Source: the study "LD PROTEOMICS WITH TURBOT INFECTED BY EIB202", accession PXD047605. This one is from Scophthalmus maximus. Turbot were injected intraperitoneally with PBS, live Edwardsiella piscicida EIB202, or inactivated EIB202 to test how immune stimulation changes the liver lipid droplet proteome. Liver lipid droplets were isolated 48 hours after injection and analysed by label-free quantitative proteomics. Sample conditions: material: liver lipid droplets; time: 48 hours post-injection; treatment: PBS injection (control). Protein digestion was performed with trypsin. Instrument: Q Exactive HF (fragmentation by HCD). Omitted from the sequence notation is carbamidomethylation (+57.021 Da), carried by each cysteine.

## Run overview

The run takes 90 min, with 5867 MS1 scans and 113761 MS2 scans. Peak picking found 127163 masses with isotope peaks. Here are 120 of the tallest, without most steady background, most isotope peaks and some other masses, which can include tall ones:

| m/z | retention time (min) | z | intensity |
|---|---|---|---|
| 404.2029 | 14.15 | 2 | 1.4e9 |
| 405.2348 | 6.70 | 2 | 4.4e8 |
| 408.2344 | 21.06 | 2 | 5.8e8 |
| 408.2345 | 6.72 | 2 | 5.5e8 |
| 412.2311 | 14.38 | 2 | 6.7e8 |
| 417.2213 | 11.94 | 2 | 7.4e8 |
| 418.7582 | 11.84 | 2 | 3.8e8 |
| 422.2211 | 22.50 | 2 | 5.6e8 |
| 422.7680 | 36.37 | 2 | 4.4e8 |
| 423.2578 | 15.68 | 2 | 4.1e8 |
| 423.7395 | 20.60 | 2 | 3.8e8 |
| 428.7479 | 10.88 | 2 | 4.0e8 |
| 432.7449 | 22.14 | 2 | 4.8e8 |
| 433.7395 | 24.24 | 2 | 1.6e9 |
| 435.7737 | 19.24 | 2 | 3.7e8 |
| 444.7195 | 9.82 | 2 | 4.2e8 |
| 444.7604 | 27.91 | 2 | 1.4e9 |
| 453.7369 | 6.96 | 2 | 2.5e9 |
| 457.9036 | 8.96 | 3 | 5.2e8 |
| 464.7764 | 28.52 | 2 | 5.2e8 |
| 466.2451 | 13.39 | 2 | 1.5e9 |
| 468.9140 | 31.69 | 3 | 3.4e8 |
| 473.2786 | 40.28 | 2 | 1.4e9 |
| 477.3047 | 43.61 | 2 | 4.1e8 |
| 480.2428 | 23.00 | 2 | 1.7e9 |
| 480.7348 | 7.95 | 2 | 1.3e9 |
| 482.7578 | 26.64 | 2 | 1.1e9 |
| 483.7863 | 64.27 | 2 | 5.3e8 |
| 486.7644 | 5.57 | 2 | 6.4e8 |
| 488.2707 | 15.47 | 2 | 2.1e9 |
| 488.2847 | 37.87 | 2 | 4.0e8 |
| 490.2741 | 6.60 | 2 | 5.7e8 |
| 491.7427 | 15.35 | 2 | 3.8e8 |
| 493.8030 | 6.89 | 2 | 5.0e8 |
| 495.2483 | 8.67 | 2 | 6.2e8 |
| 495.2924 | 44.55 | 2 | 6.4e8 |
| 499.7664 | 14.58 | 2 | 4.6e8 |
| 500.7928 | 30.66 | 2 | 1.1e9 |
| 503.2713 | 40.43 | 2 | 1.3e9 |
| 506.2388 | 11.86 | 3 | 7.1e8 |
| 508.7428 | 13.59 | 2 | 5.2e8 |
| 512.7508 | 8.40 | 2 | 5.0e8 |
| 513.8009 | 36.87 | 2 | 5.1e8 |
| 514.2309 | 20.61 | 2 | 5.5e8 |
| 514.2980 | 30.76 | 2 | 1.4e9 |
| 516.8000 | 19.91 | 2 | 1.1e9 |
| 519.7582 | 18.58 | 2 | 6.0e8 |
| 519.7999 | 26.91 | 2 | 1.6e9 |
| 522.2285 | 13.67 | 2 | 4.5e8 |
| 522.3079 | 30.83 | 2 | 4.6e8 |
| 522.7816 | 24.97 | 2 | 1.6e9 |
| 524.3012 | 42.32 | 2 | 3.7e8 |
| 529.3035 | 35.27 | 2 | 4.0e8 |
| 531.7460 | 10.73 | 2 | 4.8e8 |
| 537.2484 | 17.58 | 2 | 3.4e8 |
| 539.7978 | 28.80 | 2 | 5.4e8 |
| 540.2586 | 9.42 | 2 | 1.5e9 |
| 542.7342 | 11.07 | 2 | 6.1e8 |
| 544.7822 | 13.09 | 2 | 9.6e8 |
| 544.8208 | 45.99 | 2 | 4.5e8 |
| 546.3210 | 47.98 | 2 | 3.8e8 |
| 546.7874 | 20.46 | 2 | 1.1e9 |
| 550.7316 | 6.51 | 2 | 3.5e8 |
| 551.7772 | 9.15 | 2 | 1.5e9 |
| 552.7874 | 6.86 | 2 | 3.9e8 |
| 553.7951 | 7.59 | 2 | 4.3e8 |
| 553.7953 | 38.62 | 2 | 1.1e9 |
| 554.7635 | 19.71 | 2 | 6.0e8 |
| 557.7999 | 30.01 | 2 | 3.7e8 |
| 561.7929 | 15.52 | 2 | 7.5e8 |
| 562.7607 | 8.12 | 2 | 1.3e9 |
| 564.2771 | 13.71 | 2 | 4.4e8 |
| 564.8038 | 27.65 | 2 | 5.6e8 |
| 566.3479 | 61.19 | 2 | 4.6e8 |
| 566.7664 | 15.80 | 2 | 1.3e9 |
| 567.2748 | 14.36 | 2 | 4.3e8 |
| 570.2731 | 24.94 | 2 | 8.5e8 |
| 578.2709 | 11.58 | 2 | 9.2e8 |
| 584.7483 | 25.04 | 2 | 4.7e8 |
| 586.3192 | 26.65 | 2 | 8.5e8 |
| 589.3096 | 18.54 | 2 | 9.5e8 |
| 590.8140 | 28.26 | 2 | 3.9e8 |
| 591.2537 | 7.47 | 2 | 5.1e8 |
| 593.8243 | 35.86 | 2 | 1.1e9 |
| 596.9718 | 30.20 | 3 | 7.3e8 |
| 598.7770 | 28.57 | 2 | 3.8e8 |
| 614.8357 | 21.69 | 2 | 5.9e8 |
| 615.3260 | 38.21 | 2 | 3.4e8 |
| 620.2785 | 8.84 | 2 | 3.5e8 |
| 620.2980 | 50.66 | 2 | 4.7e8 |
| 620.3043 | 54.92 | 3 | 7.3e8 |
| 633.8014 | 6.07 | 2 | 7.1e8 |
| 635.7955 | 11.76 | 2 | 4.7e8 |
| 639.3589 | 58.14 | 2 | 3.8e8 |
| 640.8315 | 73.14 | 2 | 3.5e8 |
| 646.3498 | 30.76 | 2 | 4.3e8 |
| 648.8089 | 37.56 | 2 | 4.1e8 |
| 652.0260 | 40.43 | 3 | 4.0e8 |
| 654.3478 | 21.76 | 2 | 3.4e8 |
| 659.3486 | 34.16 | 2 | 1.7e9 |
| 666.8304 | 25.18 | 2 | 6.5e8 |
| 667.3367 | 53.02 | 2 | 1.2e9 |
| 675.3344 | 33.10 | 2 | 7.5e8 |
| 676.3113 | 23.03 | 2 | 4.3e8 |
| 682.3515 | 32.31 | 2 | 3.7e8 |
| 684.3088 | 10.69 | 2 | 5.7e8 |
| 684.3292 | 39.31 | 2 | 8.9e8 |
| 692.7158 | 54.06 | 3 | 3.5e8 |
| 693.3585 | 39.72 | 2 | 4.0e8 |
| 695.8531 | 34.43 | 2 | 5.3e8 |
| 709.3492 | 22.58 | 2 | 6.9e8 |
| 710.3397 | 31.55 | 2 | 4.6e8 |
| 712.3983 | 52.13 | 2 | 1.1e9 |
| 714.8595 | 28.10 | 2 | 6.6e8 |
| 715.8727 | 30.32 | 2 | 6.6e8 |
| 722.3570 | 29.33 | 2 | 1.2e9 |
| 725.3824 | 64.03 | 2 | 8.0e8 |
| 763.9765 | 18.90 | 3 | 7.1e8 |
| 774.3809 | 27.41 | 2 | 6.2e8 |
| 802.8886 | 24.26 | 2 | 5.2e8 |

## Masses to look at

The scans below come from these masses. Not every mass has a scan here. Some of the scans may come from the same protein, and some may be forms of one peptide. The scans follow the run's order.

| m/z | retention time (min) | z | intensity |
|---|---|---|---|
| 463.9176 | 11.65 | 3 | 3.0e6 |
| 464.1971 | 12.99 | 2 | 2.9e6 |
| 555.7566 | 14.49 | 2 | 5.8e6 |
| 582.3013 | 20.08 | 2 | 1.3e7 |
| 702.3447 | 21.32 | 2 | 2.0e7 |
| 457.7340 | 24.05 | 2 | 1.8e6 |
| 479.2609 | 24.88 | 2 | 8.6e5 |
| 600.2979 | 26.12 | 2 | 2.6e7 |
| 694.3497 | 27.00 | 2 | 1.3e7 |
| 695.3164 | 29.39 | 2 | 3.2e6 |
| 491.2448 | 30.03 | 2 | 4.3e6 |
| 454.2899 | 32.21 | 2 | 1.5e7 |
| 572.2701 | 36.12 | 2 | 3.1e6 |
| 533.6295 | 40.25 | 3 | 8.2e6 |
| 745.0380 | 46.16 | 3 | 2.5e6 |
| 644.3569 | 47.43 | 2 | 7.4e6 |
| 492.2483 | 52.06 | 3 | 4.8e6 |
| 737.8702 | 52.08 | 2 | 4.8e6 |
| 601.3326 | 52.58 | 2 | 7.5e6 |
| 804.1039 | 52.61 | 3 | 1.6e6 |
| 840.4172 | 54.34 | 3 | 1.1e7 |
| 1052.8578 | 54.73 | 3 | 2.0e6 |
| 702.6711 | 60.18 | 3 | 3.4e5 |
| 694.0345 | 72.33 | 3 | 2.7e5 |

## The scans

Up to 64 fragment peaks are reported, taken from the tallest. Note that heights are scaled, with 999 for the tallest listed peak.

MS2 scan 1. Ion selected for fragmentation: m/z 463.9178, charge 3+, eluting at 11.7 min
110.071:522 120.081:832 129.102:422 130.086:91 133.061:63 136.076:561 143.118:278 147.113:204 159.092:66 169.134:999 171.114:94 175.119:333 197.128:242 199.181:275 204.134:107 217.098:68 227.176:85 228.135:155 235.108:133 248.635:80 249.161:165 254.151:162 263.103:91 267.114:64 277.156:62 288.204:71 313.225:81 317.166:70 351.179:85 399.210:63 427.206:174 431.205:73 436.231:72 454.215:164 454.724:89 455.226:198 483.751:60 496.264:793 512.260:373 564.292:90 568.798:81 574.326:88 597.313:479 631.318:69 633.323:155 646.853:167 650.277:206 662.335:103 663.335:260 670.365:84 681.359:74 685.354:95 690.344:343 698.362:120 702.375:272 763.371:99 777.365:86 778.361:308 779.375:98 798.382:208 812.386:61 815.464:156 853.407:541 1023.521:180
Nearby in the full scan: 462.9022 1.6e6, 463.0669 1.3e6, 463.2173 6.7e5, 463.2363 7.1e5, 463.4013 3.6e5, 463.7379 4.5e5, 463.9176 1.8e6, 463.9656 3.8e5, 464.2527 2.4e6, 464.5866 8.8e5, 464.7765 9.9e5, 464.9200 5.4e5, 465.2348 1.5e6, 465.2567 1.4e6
Peak assignments: y1 +R = 175.119; y3 +SH = 399.210; y4 +P = 496.264; y4²⁺ = 248.635; y5 +H = 633.323; y5²⁺ = 317.166; y6 +G = 690.344; y7 +Y = 853.407; y7²⁺ = 427.206; y8²⁺ +I = 483.751; y9 +G = 1023.521; y9²⁺ = 512.260; y10²⁺ +I = 568.798; y11²⁺ +G = 597.313; y12²⁺ +V = 646.853; b2 +PV = 197.128; b3 +G = 254.151; a2 = 169.134; internal-GI-CO = 143.118; internal-GI = 171.114; internal-GIG = 228.135; internal-IY-CO = 249.161; internal-IY = 277.156; imm(H) = 110.071; imm(Y) = 136.076
Best hit: PVGIGIYGHPSHR
Assignment confidence: near certain
Protein: Puromycin-sensitive aminopeptidase (SMAX5B_021284, A0A2U9BLN3)

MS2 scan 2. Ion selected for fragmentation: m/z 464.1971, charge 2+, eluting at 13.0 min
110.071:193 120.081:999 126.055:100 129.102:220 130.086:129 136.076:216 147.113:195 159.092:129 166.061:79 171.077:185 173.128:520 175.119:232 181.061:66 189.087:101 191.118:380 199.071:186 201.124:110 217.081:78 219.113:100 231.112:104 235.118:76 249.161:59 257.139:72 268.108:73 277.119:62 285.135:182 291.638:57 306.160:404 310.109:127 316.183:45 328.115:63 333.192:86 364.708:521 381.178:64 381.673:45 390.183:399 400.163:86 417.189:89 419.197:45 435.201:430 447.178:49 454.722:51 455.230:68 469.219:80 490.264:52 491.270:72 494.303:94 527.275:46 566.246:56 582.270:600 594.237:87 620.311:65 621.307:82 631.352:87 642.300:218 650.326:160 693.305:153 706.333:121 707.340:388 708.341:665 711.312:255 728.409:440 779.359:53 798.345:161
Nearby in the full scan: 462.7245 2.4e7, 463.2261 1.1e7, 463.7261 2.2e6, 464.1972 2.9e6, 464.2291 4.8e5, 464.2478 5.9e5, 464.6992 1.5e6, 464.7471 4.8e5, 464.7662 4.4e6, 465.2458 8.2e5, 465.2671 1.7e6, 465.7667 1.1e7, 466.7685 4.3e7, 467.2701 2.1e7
Peak assignments: y1 +R = 175.119; y2 +M = 306.160; y3 +E = 435.201; y4 +F = 582.270; y4²⁺ = 291.638; y5 +E = 711.312; y6 +S = 798.345; b2 +ES = 217.081; y3-H2O = 417.189; y5-H2O = 693.305; b2-H2O = 199.071; b3-H2O = 328.115; a2 = 189.087; imm(F) = 120.081
Best hit: ESEFEMR
Assignment confidence: near certain
Protein: Puromycin-sensitive aminopeptidase (SMAX5B_021284, A0A2U9BLN3)

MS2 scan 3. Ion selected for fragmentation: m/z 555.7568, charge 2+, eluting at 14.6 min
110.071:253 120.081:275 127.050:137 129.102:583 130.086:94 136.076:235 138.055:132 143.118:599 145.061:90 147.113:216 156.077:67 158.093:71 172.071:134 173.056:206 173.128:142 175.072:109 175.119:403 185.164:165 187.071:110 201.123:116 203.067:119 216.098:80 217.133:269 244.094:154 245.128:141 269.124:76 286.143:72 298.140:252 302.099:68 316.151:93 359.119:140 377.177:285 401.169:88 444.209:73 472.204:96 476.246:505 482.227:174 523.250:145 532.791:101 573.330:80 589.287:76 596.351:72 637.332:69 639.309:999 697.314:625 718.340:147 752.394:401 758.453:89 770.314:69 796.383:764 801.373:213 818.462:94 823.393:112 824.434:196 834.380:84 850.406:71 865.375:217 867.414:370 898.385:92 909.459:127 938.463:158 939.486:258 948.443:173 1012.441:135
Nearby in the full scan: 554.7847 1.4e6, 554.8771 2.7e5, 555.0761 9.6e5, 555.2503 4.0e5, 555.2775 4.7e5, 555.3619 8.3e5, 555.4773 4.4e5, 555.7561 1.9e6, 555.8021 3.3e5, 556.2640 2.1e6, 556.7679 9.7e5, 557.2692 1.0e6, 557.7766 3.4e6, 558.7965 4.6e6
Peak assignments: y1 +R = 175.119; y3 +SD = 377.177; y4 +V = 476.246; y5 +Y = 639.309; y6 +L = 752.394; y7 +D = 867.414; y8 +A = 938.463; b2 +GD = 173.056; b3 +A = 244.094; b4 +D = 359.119; b5 +L = 472.204; y1-NH3 = 158.093; a2 = 145.061; a3 = 216.098; a5 = 444.209; internal-DAD = 302.099; imm(Y) = 136.076
Best hit: GDADLYVSDR
Assignment confidence: near certain
Protein: Puromycin-sensitive aminopeptidase (SMAX5B_021284, A0A2U9BLN3)
Another precursor seems to contribute: DSIVSQYGDK (2+), giving y1 = 147.113; b2 = 203.067; b3 = 316.151; y4 = 482.227; y6 = 697.314; y7 = 796.383

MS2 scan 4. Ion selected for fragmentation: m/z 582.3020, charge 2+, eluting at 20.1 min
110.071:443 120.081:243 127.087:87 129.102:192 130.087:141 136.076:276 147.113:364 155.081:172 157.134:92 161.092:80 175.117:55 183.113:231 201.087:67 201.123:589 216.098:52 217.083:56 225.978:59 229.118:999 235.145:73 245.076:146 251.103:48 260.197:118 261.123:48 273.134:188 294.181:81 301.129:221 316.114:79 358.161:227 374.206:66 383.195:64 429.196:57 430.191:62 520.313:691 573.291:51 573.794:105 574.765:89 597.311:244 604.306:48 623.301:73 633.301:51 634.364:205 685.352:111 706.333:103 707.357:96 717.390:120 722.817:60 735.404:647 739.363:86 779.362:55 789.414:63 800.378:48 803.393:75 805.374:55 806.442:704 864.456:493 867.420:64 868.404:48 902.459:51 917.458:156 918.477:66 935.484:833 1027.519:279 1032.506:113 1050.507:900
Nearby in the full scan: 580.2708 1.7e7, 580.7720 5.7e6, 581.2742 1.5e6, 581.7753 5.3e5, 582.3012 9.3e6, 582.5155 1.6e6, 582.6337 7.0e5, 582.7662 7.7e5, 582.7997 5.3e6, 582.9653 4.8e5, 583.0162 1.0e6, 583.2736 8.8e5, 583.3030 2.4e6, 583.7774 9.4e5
Peak assignments: y1 +K = 147.113; y2 +L = 260.197; y4 +PY = 520.313; y6 +TN = 735.404; y7 +A = 806.442; y8 +E = 935.484; y9 +D = 1050.507; b2 +LD = 229.118; b3 +E = 358.161; b4 +A = 429.196; y1-H2O = 129.102; y1-NH3 = 130.087; y6-H2O = 717.390; y7-NH3 = 789.414; y9-H2O = 1032.506; a2 = 201.123; parent-H2O²⁺ = 573.291; internal-EA = 201.087; internal-TN = 216.098; internal-DE-CO = 217.083; internal-DE = 245.076; internal-PY = 261.123; internal-DEA = 316.114; internal-PYL = 374.206; imm(Y) = 136.076
Best hit: LDEATNPYLK
Assignment confidence: near certain
Protein: Putative butyrophilin subfamily 2 member A2-like (SMAX5B_019483, A0A2U9B180)

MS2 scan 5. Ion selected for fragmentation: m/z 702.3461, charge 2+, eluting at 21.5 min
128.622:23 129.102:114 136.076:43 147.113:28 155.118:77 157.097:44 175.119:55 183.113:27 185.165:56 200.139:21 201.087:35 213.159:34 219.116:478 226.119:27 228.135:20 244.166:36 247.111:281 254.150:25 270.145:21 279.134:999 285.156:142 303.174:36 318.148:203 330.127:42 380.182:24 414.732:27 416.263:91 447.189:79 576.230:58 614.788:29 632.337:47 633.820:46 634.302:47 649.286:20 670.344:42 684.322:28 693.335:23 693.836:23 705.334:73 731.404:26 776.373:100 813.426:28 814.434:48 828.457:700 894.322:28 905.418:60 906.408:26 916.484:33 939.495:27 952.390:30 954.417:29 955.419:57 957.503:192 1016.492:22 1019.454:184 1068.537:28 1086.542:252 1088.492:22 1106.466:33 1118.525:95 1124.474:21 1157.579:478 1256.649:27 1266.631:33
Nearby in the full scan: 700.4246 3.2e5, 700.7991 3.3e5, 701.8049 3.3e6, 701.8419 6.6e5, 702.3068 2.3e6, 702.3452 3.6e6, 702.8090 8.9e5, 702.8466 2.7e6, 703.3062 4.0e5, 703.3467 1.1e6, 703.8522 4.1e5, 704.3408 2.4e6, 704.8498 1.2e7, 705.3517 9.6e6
Peak assignments: y1 +R = 175.119; y3 +GA = 303.174; y4 +I = 416.263; y6 +TD = 632.337; y7 +V = 731.404; y8 +P = 828.457; y8²⁺ = 414.732; y9 +E = 957.503; y10 +E = 1086.542; y11 +A = 1157.579; y12 +V = 1256.649; b2 +M[Oxidation]V = 247.111; b3 +A = 318.148; b4 +E = 447.189; b5 +E = 576.230; y9-H2O = 939.495; y10-H2O = 1068.537; b2-CH4SO = 183.113; b3-CH4SO = 254.150; a2 = 219.116; parent-CH4SO²⁺ = 670.344; parent-H2O²⁺ = 693.335; parent-NH3²⁺ = 693.836; internal-AE = 201.087; internal-AEE = 330.127
Best hit: M[Oxidation]VAEEPVTDIGAR
Assignment confidence: near certain
Protein: NADH dehydrogenase [ubiquinone] iron-sulfur protein 6, mitochondrial (NDUFS6, A0A2U9BMI2)

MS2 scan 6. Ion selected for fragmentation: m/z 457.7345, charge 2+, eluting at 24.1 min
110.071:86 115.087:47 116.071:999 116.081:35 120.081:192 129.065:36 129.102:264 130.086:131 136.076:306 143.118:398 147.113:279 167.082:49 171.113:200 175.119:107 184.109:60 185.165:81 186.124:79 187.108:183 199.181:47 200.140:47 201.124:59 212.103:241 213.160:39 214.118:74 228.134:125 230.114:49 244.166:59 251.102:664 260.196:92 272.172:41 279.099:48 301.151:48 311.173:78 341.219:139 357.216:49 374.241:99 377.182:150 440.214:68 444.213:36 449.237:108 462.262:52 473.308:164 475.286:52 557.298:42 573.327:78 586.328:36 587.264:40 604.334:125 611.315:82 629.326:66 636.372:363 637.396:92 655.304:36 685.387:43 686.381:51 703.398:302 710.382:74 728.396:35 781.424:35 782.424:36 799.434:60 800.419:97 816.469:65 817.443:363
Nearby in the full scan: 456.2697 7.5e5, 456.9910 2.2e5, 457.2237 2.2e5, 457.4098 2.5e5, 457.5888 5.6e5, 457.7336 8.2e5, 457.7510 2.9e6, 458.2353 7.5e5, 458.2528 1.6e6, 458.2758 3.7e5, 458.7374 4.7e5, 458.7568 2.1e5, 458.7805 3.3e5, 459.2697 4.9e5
Peak assignments: y1 +K = 147.113; y2 +I = 260.196; y3 +N = 374.241; y4 +V = 473.308; y5 +Y = 636.372; y6 +Y = 799.434; b2 +DY = 279.099; y1-H2O = 129.102; y1-NH3 = 130.086; y3-NH3 = 357.216; a2 = 251.102; internal-YVN = 377.182; imm(Y) = 136.076
Best hit: DYYVNIK
Assignment confidence: near certain
Protein: Putative butyrophilin subfamily 2 member A2-like (SMAX5B_019483, A0A2U9B180)

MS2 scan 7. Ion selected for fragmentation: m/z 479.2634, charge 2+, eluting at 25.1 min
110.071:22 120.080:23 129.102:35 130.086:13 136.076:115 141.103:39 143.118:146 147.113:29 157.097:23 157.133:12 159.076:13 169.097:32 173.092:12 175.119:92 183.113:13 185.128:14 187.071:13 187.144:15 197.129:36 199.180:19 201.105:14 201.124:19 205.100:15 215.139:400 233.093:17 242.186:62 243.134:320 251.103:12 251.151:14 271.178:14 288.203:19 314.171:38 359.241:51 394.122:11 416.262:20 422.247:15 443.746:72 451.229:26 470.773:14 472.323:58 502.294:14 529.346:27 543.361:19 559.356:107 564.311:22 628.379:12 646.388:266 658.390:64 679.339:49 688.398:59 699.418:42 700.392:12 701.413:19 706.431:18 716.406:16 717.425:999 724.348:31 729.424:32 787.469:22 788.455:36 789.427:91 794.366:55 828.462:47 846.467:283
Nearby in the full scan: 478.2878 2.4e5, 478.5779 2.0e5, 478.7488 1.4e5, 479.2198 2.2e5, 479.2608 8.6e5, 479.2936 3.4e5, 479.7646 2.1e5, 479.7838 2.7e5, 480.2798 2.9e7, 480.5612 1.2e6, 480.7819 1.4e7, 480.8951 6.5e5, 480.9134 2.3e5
Peak assignments: y1 +R = 175.119; y3 +LQ = 416.262; y4 +I = 529.346; y5 +E = 658.390; y6 +M = 789.427; y7²⁺ +P = 443.746; b2 +AP = 169.097; a2 = 141.103
Best hit: APMEILQR
Assignment confidence: very likely
Protein: Putative butyrophilin subfamily 2 member A2-like (SMAX5B_019483, A0A2U9B180)
Another precursor seems to contribute: YDDIFER (2+), giving b3 = 394.122; y3 = 451.229; y4 = 564.311; y5 = 679.339; y6 = 794.366

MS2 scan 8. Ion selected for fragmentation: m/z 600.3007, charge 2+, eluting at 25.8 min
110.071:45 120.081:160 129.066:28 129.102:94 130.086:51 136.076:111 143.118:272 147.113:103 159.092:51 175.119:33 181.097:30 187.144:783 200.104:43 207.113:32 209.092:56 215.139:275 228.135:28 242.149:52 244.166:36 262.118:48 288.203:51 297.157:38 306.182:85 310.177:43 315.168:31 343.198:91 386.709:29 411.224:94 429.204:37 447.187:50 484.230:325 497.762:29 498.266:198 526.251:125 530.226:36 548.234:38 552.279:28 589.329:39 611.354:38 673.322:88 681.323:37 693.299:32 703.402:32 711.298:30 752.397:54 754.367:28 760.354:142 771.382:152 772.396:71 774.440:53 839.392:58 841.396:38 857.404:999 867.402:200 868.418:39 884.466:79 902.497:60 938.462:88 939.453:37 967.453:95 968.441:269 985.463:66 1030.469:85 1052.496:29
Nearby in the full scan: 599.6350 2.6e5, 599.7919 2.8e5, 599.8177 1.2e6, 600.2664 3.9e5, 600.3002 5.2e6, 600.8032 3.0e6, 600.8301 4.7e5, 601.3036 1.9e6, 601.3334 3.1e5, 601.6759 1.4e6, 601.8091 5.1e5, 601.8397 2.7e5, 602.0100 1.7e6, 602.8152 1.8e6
Peak assignments: y1 +K = 147.113; y2 +Y = 310.177; y3 +T = 411.224; y4 +D = 526.251; y5 +F = 673.322; y6 +S = 760.354; y7 +P = 857.404; y7²⁺ = 429.204; y8 +Q = 985.463; b2 +TL = 215.139; b3 +Q = 343.198; y1-H2O = 129.102; y1-NH3 = 130.086; y7-H2O = 839.392; y8-H2O = 967.453; y8-NH3 = 968.441; y8-H2O²⁺ = 484.230; a2 = 187.144; internal-LQ = 242.149; internal-PSFD = 447.187; internal-PSFDT = 548.234; internal-PSFDTY = 711.298; imm(F) = 120.081; imm(Y) = 136.076
Best hit: TLQPSFDTYK
Assignment confidence: near certain
Protein: Puromycin-sensitive aminopeptidase (SMAX5B_021284, A0A2U9BLN3)
Another precursor seems to contribute: VSQICLPPER (2+), giving y1 = 175.119; b3 = 315.168; y4 = 498.266; y5 = 611.354; y6 = 771.382; y7 = 884.466

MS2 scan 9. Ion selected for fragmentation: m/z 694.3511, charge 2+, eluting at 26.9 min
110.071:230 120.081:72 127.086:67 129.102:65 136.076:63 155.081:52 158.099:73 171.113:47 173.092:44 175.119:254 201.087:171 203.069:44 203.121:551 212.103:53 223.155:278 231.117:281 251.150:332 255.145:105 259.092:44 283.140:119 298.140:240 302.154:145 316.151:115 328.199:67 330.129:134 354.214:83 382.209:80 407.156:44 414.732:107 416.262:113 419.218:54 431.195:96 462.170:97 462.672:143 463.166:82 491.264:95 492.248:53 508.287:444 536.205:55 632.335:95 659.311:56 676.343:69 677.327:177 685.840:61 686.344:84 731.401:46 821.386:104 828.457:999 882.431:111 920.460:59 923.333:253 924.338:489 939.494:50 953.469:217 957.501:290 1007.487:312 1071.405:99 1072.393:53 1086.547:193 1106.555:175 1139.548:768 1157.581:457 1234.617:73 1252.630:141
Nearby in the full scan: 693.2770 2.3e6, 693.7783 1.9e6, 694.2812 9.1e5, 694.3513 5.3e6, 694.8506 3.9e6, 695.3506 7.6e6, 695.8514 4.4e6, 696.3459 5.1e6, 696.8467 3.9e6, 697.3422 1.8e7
Against scan 5, this peptide measures about 15.99 Da lighter. The peaks in common include scan 5's y4, y6, y7, y8, y8²⁺, y9, y10 and y11. Shifted by that mass: scan 5's b2 to 231.117, b3 to 302.154, b4 to 431.195.
Peak assignments: y1 +R = 175.119; y4 +IGA = 416.262; y6 +TD = 632.335; y7 +V = 731.401; y8 +P = 828.457; y8²⁺ = 414.732; y9 +E = 957.501; y10 +E = 1086.547; y11 +A = 1157.581; b2 +MV = 231.117; b3 +A = 302.154; b4 +E = 431.195; y9-H2O = 939.494; a2 = 203.121; parent-NH3²⁺ = 685.840; internal-VA = 171.113; internal-AE-CO = 173.092; internal-AE = 201.087; internal-EE = 259.092; internal-VTD-H2O = 298.140; internal-VTD = 316.151; internal-AEE = 330.129; parent-NH3²⁺ isotope = 686.344
Best hit: MVAEEPVTDIGAR
Assignment confidence: near certain
Protein: NADH dehydrogenase [ubiquinone] iron-sulfur protein 6, mitochondrial (NDUFS6, A0A2U9BMI2)

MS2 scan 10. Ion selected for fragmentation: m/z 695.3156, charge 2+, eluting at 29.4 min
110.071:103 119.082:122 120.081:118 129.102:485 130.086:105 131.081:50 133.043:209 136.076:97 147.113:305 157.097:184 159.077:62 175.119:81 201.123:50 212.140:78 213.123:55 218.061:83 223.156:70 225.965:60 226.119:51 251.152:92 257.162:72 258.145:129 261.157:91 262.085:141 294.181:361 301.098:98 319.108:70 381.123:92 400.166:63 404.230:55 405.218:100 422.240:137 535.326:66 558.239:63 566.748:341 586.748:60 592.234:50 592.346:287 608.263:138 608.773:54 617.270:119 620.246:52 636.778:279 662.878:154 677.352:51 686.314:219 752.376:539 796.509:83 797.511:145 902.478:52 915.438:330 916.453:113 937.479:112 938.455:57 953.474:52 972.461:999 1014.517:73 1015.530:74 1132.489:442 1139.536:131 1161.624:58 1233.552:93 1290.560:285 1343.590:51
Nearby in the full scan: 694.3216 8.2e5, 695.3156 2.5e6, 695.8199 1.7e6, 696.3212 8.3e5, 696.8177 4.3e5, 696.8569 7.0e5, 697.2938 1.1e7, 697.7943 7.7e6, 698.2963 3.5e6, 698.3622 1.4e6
Peak assignments: y1 +K = 147.113; y2 +F = 294.181; y3 +Q = 422.240; y4 +L = 535.326; y5 +G = 592.346; y6 +C = 752.376; y7 +Y = 915.438; y8 +G = 972.461; y9 +C = 1132.489; y9²⁺ = 566.748; y10²⁺ +T = 617.270; y11 +G = 1290.560; b2 +VG = 157.097; b3 +T = 258.145; y1-NH3 = 130.086; y3-H2O = 404.230; y9-NH3²⁺ = 558.239; y10-H2O²⁺ = 608.263; y11-H2O²⁺ = 636.778; b4-H2O = 400.166; b6-H2O = 620.246; a2 = 129.102; parent-H2O²⁺ = 686.314; internal-GT-CO = 131.081; internal-GT = 159.077; internal-CG = 218.061; internal-TC = 262.085; internal-GTC-H2O = 301.098; internal-GTC = 319.108; internal-CGY = 381.123; imm(F) = 120.081; imm(C(cam)) = 133.043; imm(Y) = 136.076
Best hit: VGTCGYCGLQFK
Assignment confidence: near certain
Protein: NADH dehydrogenase [ubiquinone] iron-sulfur protein 6, mitochondrial (NDUFS6, A0A2U9BMI2)

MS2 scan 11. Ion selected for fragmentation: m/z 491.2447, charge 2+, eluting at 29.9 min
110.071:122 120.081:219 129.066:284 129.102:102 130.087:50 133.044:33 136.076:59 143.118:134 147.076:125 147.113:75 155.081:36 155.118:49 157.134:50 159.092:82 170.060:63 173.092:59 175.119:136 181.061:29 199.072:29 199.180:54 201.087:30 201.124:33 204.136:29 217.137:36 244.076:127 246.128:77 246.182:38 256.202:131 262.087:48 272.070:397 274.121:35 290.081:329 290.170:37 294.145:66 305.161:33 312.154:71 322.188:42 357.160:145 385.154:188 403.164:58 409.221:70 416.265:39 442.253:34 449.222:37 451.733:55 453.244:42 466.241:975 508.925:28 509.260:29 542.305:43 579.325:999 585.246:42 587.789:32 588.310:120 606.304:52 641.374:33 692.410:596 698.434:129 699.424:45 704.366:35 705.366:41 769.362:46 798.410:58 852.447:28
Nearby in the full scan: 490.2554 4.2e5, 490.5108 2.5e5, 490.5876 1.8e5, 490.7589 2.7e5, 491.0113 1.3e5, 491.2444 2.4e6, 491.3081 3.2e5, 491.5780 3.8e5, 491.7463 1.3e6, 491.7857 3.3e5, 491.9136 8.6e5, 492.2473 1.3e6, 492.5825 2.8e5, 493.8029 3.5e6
Peak assignments: y1 +R = 175.119; y2 +F = 322.188; y3 +S = 409.221; y4 +G = 466.241; y5 +I = 579.325; y5²⁺ = 290.170; y6 +I = 692.410; y7 +C = 852.447; b2 +EC = 290.081; b3 +I = 403.164; y2-NH3 = 305.161; b2-H2O = 272.070; b3-H2O = 385.154; a2 = 262.087; internal-CI-CO = 246.128; internal-CI = 274.121; imm(F) = 120.081; imm(C(cam)) = 133.044
Best hit: ECIIGSFR
Assignment confidence: near certain
Protein: Putative butyrophilin subfamily 2 member A2-like (SMAX5B_019483, A0A2U9B180)

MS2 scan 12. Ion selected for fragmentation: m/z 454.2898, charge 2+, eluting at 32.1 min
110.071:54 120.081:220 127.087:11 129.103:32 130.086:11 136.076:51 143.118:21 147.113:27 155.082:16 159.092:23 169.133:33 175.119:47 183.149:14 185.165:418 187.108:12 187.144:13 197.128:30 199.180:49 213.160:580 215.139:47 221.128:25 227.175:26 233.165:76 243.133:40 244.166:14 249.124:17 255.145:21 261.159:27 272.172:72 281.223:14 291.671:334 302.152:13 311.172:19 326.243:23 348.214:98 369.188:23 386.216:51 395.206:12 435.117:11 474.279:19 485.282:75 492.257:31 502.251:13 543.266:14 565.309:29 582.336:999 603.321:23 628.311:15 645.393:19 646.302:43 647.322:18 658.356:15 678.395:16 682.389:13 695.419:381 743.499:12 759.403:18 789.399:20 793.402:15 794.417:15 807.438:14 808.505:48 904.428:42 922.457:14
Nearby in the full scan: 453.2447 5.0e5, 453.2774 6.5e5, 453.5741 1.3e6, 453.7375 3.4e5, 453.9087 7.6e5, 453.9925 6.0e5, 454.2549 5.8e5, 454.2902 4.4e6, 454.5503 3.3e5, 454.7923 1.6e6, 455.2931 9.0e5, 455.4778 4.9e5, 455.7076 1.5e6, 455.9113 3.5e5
Peak assignments: y1 +R = 175.119; y2 +P = 272.172; y3 +N = 386.216; y4 +V = 485.282; y5 +P = 582.336; y5²⁺ = 291.671; y6 +L = 695.419; y6²⁺ = 348.214; y7 +L = 808.505; b2 +VL = 213.160; b3 +L = 326.243; y2-NH3 = 255.145; y3-NH3 = 369.188; y5-NH3 = 565.309; y6-NH3 = 678.395; a2 = 185.165; internal-PV-CO = 169.133; internal-PV = 197.128; internal-LL-CO = 199.180; internal-LL = 227.175; internal-PVN = 311.172
Best hit: VLLPVNPR
Assignment confidence: near certain
Protein: Putative butyrophilin subfamily 2 member A2-like (SMAX5B_019483, A0A2U9B180)

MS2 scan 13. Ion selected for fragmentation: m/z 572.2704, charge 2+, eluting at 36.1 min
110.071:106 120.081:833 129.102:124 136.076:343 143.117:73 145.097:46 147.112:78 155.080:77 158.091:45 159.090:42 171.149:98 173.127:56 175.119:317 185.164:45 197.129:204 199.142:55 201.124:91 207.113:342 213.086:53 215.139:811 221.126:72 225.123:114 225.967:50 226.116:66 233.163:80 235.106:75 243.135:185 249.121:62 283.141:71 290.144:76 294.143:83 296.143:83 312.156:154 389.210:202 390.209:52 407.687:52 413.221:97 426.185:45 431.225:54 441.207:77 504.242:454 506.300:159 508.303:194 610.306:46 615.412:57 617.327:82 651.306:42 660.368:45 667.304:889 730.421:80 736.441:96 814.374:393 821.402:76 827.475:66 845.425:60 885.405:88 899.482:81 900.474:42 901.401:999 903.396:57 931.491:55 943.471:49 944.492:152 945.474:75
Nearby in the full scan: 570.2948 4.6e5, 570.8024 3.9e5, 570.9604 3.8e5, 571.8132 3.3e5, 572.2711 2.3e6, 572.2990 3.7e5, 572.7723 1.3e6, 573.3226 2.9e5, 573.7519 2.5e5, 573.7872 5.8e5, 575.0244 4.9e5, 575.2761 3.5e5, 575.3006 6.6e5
Peak assignments: y1 +R = 175.119; y2 +D = 290.144; y3 +V = 389.210; y4 +D = 504.242; y5 +Y = 667.304; y6 +F = 814.374; y6²⁺ = 407.687; y7 +S = 901.401; b2 +EL = 243.135; y1-NH3 = 158.091; b2-H2O = 225.123; b3-H2O = 312.156; a2 = 215.139; internal-LS-CO = 173.127; internal-LS = 201.124; internal-SF-CO = 207.113; internal-SF = 235.106; imm(F) = 120.081; imm(Y) = 136.076
Best hit: ELSFYDVDR
Assignment confidence: near certain
Protein: Putative butyrophilin subfamily 2 member A2-like (SMAX5B_019483, A0A2U9B180)

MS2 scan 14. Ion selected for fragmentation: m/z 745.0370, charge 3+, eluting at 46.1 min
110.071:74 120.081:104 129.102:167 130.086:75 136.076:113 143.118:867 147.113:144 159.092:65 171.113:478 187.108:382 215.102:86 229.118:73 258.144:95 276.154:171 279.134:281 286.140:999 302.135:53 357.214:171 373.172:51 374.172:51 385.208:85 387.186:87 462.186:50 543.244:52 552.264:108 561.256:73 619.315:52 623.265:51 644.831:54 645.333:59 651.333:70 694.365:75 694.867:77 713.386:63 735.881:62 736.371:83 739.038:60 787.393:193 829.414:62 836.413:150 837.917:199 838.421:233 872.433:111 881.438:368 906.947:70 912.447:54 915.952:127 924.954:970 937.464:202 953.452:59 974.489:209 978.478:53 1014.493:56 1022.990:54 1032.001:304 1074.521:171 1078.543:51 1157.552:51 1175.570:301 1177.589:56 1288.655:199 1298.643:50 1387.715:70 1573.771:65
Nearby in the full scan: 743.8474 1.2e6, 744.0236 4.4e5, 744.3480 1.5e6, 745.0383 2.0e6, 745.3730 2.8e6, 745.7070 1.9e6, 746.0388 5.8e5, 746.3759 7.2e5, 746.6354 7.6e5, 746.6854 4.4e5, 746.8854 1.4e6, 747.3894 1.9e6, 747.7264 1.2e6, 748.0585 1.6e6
Peak assignments: y1 +K = 147.113; y2 +E = 276.154; y4 +FE = 552.264; y5 +V = 651.333; y7 +GQ = 836.413; y8 +T = 937.464; y9 +H = 1074.521; y10 +T = 1175.570; y11 +I = 1288.655; y11²⁺ = 644.831; y12 +V = 1387.715; y12²⁺ = 694.365; y14 +GE = 1573.771; y14²⁺ = 787.393; y15²⁺ +T = 837.917; y16²⁺ +S = 881.438; y17²⁺ +S = 924.954; y18²⁺ +V = 974.489; y19²⁺ +D = 1032.001; b2 +GL = 171.113; b3 +D = 286.140; b4 +V = 385.208; y1-H2O = 129.102; y1-NH3 = 130.086; y3-H2O = 387.186; y10-H2O = 1157.552; y15-NH3²⁺ = 829.414; y16-H2O²⁺ = 872.433; y17-H2O²⁺ = 915.952; y19-H2O²⁺ = 1022.990; a2 = 143.118; a3 = 258.144; a4 = 357.214; parent-H2O³⁺ = 739.038; internal-VS = 187.108; internal-DV = 215.102; internal-LD = 229.118; internal-DVS = 302.135; imm(H) = 110.071; imm(F) = 120.081; y11²⁺ isotope = 645.333; y12²⁺ isotope = 694.867; y15²⁺ isotope = 838.421
Best hit: GLDVSSTGEVITHTGQVFEEK
Assignment confidence: near certain
Protein: NADH dehydrogenase [ubiquinone] iron-sulfur protein 6, mitochondrial (NDUFS6, A0A2U9BMI2)

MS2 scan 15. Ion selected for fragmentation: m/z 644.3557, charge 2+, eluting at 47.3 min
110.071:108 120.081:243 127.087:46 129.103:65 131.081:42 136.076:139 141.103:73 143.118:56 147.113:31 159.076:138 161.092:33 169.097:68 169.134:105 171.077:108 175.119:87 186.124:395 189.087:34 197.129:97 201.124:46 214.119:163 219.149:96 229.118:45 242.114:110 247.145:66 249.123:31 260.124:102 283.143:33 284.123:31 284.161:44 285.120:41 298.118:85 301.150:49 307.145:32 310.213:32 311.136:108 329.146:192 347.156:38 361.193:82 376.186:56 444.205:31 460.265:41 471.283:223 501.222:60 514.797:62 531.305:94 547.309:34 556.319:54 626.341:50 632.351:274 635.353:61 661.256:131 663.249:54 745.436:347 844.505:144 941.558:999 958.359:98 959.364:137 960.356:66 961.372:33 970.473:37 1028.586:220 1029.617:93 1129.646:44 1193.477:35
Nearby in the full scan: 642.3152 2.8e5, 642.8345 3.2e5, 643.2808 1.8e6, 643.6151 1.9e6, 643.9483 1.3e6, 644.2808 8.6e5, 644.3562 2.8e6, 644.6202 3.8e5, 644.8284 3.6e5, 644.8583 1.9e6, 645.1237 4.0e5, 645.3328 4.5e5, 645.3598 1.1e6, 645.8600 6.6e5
Peak assignments: y1 +R = 175.119; y2 +W = 361.193; y3 +V = 460.265; y4 +A = 531.305; y5 +T = 632.351; y6 +L = 745.436; y7 +V = 844.505; y8 +P = 941.558; y8²⁺ = 471.283; y9 +S = 1028.586; y9²⁺ = 514.797; y10 +T = 1129.646; b2 +TG = 159.076; b3 +T = 260.124; b4 +S = 347.156; b5 +P = 444.205; y10-H2O²⁺ = 556.319; b3-H2O = 242.114; b4-H2O = 329.146; a2 = 131.081; parent-H2O²⁺ = 635.353; internal-TS-CO = 161.092; internal-PV-CO = 169.134; internal-TS-H2O = 171.077; internal-TS = 189.087; internal-PV = 197.129; internal-SPV = 284.161; internal-PVL = 310.213
Best hit: TGTSPVLTAVWR
Assignment confidence: near certain
Protein: Putative butyrophilin subfamily 2 member A2-like (SMAX5B_019483, A0A2U9B180)

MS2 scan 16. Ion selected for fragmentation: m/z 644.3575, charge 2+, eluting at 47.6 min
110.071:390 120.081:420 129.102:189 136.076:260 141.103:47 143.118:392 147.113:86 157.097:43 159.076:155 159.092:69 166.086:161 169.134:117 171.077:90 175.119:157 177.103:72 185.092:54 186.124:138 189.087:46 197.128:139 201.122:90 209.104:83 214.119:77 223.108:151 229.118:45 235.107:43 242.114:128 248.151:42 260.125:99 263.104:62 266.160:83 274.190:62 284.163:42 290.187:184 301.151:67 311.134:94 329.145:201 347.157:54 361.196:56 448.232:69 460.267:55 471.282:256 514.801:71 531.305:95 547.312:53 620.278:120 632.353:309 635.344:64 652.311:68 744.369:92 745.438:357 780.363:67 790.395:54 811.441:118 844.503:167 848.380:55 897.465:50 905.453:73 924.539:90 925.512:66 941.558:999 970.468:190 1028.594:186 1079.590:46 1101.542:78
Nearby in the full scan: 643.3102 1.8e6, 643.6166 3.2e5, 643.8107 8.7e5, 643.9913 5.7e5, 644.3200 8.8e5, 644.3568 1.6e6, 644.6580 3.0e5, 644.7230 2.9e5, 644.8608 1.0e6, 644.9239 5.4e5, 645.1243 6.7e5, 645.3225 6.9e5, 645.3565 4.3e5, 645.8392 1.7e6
Same precursor as scan 15 and at about the same time. The peaks in common include scan 15's y4, y5, y6, y7, y8, y8²⁺, y9 and y9²⁺.
Peak assignments: y1 +R = 175.119; y2 +W = 361.196; y3 +V = 460.267; y4 +A = 531.305; y5 +T = 632.353; y6 +L = 745.438; y7 +V = 844.503; y8 +P = 941.558; y8²⁺ = 471.282; y9 +S = 1028.594; y9²⁺ = 514.801; b2 +TG = 159.076; b3 +T = 260.125; b4 +S = 347.157; y8-NH3 = 924.539; b3-H2O = 242.114; b4-H2O = 329.145; parent-H2O²⁺ = 635.344; internal-SP-CO = 157.097; internal-PV-CO = 169.134; internal-TS-H2O = 171.077; internal-SP = 185.092; internal-TS = 189.087; internal-PV = 197.128; internal-SPV = 284.163; imm(W) = 159.092
Best hit: TGTSPVLTAVWR
Assignment confidence: near certain
Protein: Putative butyrophilin subfamily 2 member A2-like (SMAX5B_019483, A0A2U9B180)

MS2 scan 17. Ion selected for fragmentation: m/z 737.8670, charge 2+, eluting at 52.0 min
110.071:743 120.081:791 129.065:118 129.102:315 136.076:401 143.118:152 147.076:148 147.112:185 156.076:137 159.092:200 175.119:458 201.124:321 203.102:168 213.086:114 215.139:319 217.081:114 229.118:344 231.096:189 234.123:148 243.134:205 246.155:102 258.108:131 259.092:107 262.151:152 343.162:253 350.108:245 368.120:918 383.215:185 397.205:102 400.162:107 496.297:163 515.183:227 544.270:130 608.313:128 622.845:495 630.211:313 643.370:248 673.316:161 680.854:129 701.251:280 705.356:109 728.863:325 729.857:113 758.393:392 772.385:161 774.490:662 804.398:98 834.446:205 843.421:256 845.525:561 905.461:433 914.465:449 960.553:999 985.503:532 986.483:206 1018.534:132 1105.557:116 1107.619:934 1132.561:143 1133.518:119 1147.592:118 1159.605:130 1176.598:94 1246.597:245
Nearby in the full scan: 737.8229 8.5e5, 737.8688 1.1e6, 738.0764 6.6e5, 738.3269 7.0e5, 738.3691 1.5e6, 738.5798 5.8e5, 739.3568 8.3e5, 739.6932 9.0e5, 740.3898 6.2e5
Peak assignments: y1 +R = 175.119; y6 = 774.490; y7 +A = 845.525; y8 +D = 960.553; y9 +F = 1107.619; y10²⁺ +H = 622.845; b3 +DDH = 368.120; b4 +F = 515.183; b5 +D = 630.211; b6 +A = 701.251; b3-H2O = 350.108; parent-H2O²⁺ = 728.863; internal-DAPI = 397.205; internal-DHF = 400.162; imm(H) = 110.071; imm(F) = 120.081; imm(Y) = 136.076
Best hit: DDHFDAPIILYR
Assignment confidence: very likely
Protein: Putative butyrophilin subfamily 2 member A2-like (SMAX5B_019483, A0A2U9B180)

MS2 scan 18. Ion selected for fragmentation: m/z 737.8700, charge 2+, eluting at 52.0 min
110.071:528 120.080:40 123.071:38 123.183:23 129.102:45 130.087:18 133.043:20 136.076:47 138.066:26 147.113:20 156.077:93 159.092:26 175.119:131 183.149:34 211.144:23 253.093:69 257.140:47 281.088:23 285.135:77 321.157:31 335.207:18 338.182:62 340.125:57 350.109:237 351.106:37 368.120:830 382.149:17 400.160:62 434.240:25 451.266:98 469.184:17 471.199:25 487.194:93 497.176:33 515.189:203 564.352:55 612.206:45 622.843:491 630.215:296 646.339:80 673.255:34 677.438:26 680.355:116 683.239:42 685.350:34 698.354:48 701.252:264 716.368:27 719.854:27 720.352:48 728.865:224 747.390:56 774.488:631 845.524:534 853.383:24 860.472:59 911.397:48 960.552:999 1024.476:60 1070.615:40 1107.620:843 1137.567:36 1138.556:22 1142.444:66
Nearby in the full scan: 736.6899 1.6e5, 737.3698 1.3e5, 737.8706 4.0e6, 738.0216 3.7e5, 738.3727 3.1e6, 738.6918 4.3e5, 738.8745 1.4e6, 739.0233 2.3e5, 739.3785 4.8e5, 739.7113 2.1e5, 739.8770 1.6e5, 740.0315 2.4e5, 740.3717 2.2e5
The same precursor as scan 17 and at about the same time. Shared peaks include scan 17's b5, b6, y1, y6, y7, y8, y9 and y10²⁺.
Peak assignments: y1 +R = 175.119; y2 +Y = 338.182; y3 +L = 451.266; y4 +I = 564.352; y5 +I = 677.438; y6 +P = 774.488; y7 +A = 845.524; y8 +D = 960.552; y9 +F = 1107.620; y10²⁺ +H = 622.843; y11²⁺ +D = 680.355; b3 +DDH = 368.120; b4 +F = 515.189; b5 +D = 630.215; b6 +A = 701.252; b8 +PI = 911.397; b9 +I = 1024.476; b10 +L = 1137.567; y2-NH3 = 321.157; y3-NH3 = 434.240; b3-H2O = 350.109; b4-H2O = 497.176; b5-H2O = 612.206; b6-H2O = 683.239; a3 = 340.125; a4 = 487.194; a6 = 673.255; parent-H2O²⁺ = 728.865; internal-PI-CO = 183.149; internal-PI = 211.144; internal-DH = 253.093; internal-HF-CO = 257.140; internal-HF = 285.135; internal-DHF = 400.160; internal-HFDA = 471.199; imm(H) = 110.071; imm(F) = 120.080; imm(Y) = 136.076
Best hit: DDHFDAPIILYR
Assignment confidence: near certain
Protein: Putative butyrophilin subfamily 2 member A2-like (SMAX5B_019483, A0A2U9B180)

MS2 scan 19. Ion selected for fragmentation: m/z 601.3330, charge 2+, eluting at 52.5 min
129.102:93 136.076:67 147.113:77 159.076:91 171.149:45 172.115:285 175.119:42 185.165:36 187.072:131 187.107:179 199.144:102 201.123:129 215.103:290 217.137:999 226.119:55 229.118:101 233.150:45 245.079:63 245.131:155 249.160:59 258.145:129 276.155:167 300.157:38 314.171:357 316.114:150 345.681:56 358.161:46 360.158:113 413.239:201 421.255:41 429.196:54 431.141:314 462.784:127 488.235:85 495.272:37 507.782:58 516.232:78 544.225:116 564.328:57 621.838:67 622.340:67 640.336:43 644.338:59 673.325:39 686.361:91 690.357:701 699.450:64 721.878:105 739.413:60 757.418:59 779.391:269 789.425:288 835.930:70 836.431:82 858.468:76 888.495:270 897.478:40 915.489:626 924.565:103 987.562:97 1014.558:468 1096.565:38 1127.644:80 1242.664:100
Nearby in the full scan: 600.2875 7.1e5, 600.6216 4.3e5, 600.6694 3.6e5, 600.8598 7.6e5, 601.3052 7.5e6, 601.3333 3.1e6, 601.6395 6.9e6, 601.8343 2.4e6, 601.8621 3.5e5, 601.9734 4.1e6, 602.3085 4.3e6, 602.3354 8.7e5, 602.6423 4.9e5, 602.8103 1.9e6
Peak assignments: y1 +R = 175.119; y3 +FV = 421.255; y6 +PGD = 690.357; y6²⁺ = 345.681; y7 +V = 789.425; y8 +V = 888.495; y9 +V = 987.562; b2 +DV = 215.103; b3 +V = 314.171; b4 +V = 413.239; y6-NH3 = 673.325; a2 = 187.107
Best hit: DVVVVPGDFVR
Assignment confidence: near certain
Protein: Puromycin-sensitive aminopeptidase (SMAX5B_021284, A0A2U9BLN3)

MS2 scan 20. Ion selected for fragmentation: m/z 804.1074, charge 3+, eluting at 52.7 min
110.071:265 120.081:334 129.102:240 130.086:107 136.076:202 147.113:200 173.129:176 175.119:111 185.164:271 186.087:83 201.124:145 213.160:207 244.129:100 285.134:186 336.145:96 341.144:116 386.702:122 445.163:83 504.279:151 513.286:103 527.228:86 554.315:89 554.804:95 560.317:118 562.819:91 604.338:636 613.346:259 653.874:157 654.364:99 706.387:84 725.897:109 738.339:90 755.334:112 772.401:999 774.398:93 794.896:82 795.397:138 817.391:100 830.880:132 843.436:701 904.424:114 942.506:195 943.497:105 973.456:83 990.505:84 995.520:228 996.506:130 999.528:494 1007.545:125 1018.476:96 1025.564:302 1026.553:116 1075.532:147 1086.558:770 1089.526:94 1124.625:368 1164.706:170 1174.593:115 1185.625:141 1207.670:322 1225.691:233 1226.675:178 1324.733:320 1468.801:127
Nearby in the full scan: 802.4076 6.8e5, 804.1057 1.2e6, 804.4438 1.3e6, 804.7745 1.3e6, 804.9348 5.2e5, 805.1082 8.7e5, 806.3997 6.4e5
Peak assignments: y1 +K = 147.113; y4 +QWV = 560.317; y6 +PD = 772.401; y6²⁺ = 386.702; y7 +A = 843.436; y8 +V = 942.506; y9 +G = 999.528; y10 +S = 1086.558; y11 +V = 1185.625; b2 +VL = 213.160; b9 = 1025.564; b9²⁺ = 513.286; b10 +V = 1124.625; b10²⁺ = 562.819; b11 +T = 1225.691; b11²⁺ = 613.346; b13²⁺ +VS = 706.387; b14 +G = 1468.801; y1-H2O = 129.102; y1-NH3 = 130.086; b9-H2O = 1007.545; b9-H2O²⁺ = 504.279; b11-H2O = 1207.670; b11-H2O²⁺ = 604.338; b12-H2O²⁺ = 653.874; b12-NH3²⁺ = 654.364; b14-H2O²⁺ = 725.897; a2 = 185.164; internal-TV-CO = 173.129; internal-TV = 201.124; internal-VSG = 244.129; internal-PDQ = 341.144; internal-PDQW = 527.228
Best hit: VLLDRPETTVTVSGVAPDQWVK
Assignment confidence: near certain
Protein: Puromycin-sensitive aminopeptidase (SMAX5B_021284, A0A2U9BLN3)

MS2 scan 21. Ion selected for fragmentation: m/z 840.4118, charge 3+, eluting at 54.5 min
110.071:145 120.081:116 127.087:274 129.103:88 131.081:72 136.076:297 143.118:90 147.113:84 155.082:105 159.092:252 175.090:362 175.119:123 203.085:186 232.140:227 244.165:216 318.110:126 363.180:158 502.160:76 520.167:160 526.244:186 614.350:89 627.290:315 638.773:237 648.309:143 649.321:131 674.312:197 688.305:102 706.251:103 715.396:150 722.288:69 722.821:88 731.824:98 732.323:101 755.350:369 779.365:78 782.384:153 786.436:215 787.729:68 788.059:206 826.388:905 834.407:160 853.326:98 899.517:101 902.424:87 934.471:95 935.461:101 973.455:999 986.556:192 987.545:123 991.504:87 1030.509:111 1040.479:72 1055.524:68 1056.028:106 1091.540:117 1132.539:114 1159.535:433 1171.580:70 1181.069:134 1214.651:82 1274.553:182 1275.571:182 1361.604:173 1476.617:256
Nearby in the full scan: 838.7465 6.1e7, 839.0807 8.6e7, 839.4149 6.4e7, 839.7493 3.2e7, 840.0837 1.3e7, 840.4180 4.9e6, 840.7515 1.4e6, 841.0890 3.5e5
Peak assignments: y1 +K = 147.113; y2 +P = 244.165; y6 = 614.350; y7 +T = 715.396; y8 +A = 786.436; y9 +L = 899.517; y10 +S = 986.556; y12 +EV = 1214.651; y19²⁺ = 1030.509; y21²⁺ +GF = 1132.539; y22²⁺ +P = 1181.069; y1-H2O = 129.103; y17-H2O²⁺ = 934.471; a2 = 131.081; parent-H2O³⁺ = 834.407; imm(H) = 110.071; imm(F) = 120.081; imm(Y) = 136.076; imm(W) = 159.092
Best hit: GTPGFSSGQHYWEVSLATAAVEPK
Assignment confidence: very likely
Protein: Putative butyrophilin subfamily 2 member A2-like (SMAX5B_019483, A0A2U9B180)
Another precursor seems to contribute: AMDSDWFAQTYMGR (2+), giving y1 = 175.119; b2 = 203.085; y2 = 232.140; b3 = 318.110; y3 = 363.180; b5 = 520.167; y4 = 526.244; y5 = 627.290; b6 = 706.251; y6 = 755.350; y7 = 826.388; y8 = 973.455; y9 = 1159.535; y10 = 1274.553; y12 = 1476.617

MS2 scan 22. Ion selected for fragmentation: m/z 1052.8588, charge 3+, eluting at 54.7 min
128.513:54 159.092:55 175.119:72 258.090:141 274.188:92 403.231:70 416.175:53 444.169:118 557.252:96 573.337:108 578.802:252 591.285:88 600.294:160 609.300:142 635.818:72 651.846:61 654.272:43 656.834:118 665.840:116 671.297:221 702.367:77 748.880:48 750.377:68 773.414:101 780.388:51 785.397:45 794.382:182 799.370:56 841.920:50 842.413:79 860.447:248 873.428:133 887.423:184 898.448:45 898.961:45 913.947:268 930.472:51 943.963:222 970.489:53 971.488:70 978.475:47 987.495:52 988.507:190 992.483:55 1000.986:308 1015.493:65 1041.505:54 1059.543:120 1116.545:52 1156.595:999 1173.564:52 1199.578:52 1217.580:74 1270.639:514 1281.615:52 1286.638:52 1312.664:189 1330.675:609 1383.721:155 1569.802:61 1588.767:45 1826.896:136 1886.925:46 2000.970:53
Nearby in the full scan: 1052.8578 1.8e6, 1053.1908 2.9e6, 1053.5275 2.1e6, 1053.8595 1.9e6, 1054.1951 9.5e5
Peak assignments: y1 +R = 175.119; y2 +V = 274.188; y3 +E = 403.231; y5 +GL = 573.337; y7 +AE = 773.414; y8 +S = 860.447; y9 +Q = 988.507; y10 +A = 1059.543; y11 +P = 1156.595; y11²⁺ = 578.802; y12 +N = 1270.639; y12²⁺ = 635.818; y13 +L = 1383.721; y14 +W = 1569.802; y14²⁺ = 785.397; y16 +PC = 1826.896; y16²⁺ = 913.947; y17²⁺ +L = 970.489; b7 = 750.377; b10 +GHA = 1015.493; b11 +T = 1116.545; b12 +T = 1217.580; b12²⁺ = 609.300; b13 +L = 1330.675; b13²⁺ = 665.840; b15²⁺ +PC = 794.382; b16²⁺ +W = 887.423; b17 +L = 1886.925; b17²⁺ = 943.963; b18 +N = 2000.970; b18²⁺ = 1000.986; y9-NH3 = 971.488; b12-H2O = 1199.578; b12-H2O²⁺ = 600.294; b13-H2O = 1312.664; b13-H2O²⁺ = 656.834; b18-NH3²⁺ = 992.483; a10 = 987.495; internal-PC = 258.090; internal-QSAE = 416.175; internal-PCW = 444.169; internal-LPCW = 557.252; internal-PCWLN = 671.297; imm(W) = 159.092
Best hit: SPVSEHLGHATTLPCWLNPAQSAEGLEVR
Assignment confidence: near certain
Protein: Putative butyrophilin subfamily 2 member A2-like (SMAX5B_019483, A0A2U9B180)

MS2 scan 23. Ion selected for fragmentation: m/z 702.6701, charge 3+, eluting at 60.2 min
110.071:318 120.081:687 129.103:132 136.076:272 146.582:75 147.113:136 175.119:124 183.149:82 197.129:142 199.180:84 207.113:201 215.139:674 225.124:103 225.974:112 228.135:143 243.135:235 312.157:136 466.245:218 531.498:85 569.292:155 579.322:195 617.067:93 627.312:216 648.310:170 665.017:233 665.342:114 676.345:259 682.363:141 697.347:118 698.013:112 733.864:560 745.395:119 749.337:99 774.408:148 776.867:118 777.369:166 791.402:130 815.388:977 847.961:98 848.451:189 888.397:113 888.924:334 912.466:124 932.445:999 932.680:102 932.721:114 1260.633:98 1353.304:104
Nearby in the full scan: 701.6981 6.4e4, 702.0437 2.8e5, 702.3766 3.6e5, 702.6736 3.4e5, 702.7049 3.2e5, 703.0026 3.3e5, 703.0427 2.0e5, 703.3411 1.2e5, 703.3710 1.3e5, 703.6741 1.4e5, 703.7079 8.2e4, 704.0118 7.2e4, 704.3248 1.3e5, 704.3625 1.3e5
Against scan 13, the neutral mass is about 962.46 Da heavier. The peaks in common include that scan's b2 and y1. Shifted by that mass, divided by the ion's charge: scan 13's y6²⁺ to 888.924 (y14²⁺ here).
Peak assignments: y1 +R = 175.119; y4 +GSF = 466.245; y5 +I = 579.322; y9²⁺ = 569.292; y11²⁺ +VD = 676.345; y12²⁺ +D = 733.864; y13²⁺ +Y = 815.388; y14²⁺ +F = 888.924; y15²⁺ +S = 932.445; b2 +EL = 243.135; b2-H2O = 225.124; b3-H2O = 312.157; a2 = 215.139; imm(F) = 120.081; imm(Y) = 136.076
Best hit: ELSFYDVDRECIIGSFR
Assignment confidence: near certain
Protein: Putative butyrophilin subfamily 2 member A2-like (SMAX5B_019483, A0A2U9B180)

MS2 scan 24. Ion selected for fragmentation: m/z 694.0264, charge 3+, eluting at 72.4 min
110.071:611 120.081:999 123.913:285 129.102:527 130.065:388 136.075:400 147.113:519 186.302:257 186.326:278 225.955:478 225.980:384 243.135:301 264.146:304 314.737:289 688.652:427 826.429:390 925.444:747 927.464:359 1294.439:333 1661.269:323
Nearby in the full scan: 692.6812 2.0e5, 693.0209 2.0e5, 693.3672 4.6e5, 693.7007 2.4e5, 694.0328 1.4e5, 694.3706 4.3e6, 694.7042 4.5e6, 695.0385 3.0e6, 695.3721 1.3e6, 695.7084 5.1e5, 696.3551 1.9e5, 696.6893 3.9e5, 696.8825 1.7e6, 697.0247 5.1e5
Peak assignments: no assignments
Best hit: no reliable match

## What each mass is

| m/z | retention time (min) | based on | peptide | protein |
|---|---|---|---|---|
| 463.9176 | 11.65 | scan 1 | PVGIGIYGHPSHR | Puromycin-sensitive aminopeptidase (A0A2U9BLN3) |
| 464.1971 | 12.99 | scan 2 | ESEFEMR | Puromycin-sensitive aminopeptidase (A0A2U9BLN3) |
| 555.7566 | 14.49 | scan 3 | GDADLYVSDR | Puromycin-sensitive aminopeptidase (A0A2U9BLN3) |
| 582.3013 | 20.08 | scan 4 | LDEATNPYLK | Putative butyrophilin subfamily 2 member A2-like (A0A2U9B180) |
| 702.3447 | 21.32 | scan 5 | M[Oxidation]VAEEPVTDIGAR | NDUFS6 |
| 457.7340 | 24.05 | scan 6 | DYYVNIK | Putative butyrophilin subfamily 2 member A2-like (A0A2U9B180) |
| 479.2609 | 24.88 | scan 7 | APMEILQR | Putative butyrophilin subfamily 2 member A2-like (A0A2U9B180) |
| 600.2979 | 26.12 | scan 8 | TLQPSFDTYK | Puromycin-sensitive aminopeptidase (A0A2U9BLN3) |
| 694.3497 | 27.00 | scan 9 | MVAEEPVTDIGAR | NDUFS6 |
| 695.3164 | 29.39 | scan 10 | VGTCGYCGLQFK | NDUFS6 |
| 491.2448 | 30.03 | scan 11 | ECIIGSFR | Putative butyrophilin subfamily 2 member A2-like (A0A2U9B180) |
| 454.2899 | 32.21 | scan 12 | VLLPVNPR | Putative butyrophilin subfamily 2 member A2-like (A0A2U9B180) |
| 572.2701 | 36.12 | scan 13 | ELSFYDVDR | Putative butyrophilin subfamily 2 member A2-like (A0A2U9B180) |
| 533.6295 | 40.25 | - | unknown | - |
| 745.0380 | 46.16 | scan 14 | GLDVSSTGEVITHTGQVFEEK | NDUFS6 |
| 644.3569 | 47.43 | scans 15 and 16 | TGTSPVLTAVWR | Putative butyrophilin subfamily 2 member A2-like (A0A2U9B180) |
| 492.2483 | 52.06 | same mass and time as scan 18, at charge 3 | DDHFDAPIILYR | Putative butyrophilin subfamily 2 member A2-like (A0A2U9B180) |
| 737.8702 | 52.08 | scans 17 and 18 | DDHFDAPIILYR | Putative butyrophilin subfamily 2 member A2-like (A0A2U9B180) |
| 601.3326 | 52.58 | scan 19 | DVVVVPGDFVR | Puromycin-sensitive aminopeptidase (A0A2U9BLN3) |
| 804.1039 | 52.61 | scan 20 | VLLDRPETTVTVSGVAPDQWVK | Puromycin-sensitive aminopeptidase (A0A2U9BLN3) |
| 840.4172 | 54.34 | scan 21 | GTPGFSSGQHYWEVSLATAAVEPK | Putative butyrophilin subfamily 2 member A2-like (A0A2U9B180) |
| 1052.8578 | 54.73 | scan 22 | SPVSEHLGHATTLPCWLNPAQSAEGLEVR | Putative butyrophilin subfamily 2 member A2-like (A0A2U9B180) |
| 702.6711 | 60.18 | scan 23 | ELSFYDVDRECIIGSFR | Putative butyrophilin subfamily 2 member A2-like (A0A2U9B180) |
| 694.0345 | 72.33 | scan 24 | unknown | - |

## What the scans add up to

- Scans 1, 2, 3, 8, 19 and 20: 6 peptides of Puromycin-sensitive aminopeptidase (SMAX5B_021284, A0A2U9BLN3). These scans cover residues 515-536, 903-922 and 931-961 of its 1016 residues.
- Scans 4, 6, 7, 11, 12, 13, 15, 16, 17, 18, 21, 22 and 23: 11 peptides of Putative butyrophilin subfamily 2 member A2-like (SMAX5B_019483, A0A2U9B180). These scans cover residues 48-76, 80-91, 161-172, 323-339, 366-389, 437-444, 458-474 and 493-500 of its 523 residues.
- Scans 5, 9, 10 and 14: 3 peptides of NADH dehydrogenase [ubiquinone] iron-sulfur protein 6, mitochondrial (NDUFS6, A0A2U9BMI2). These scans cover residues 44-64, 86-98 and 124-135 of its 140 residues.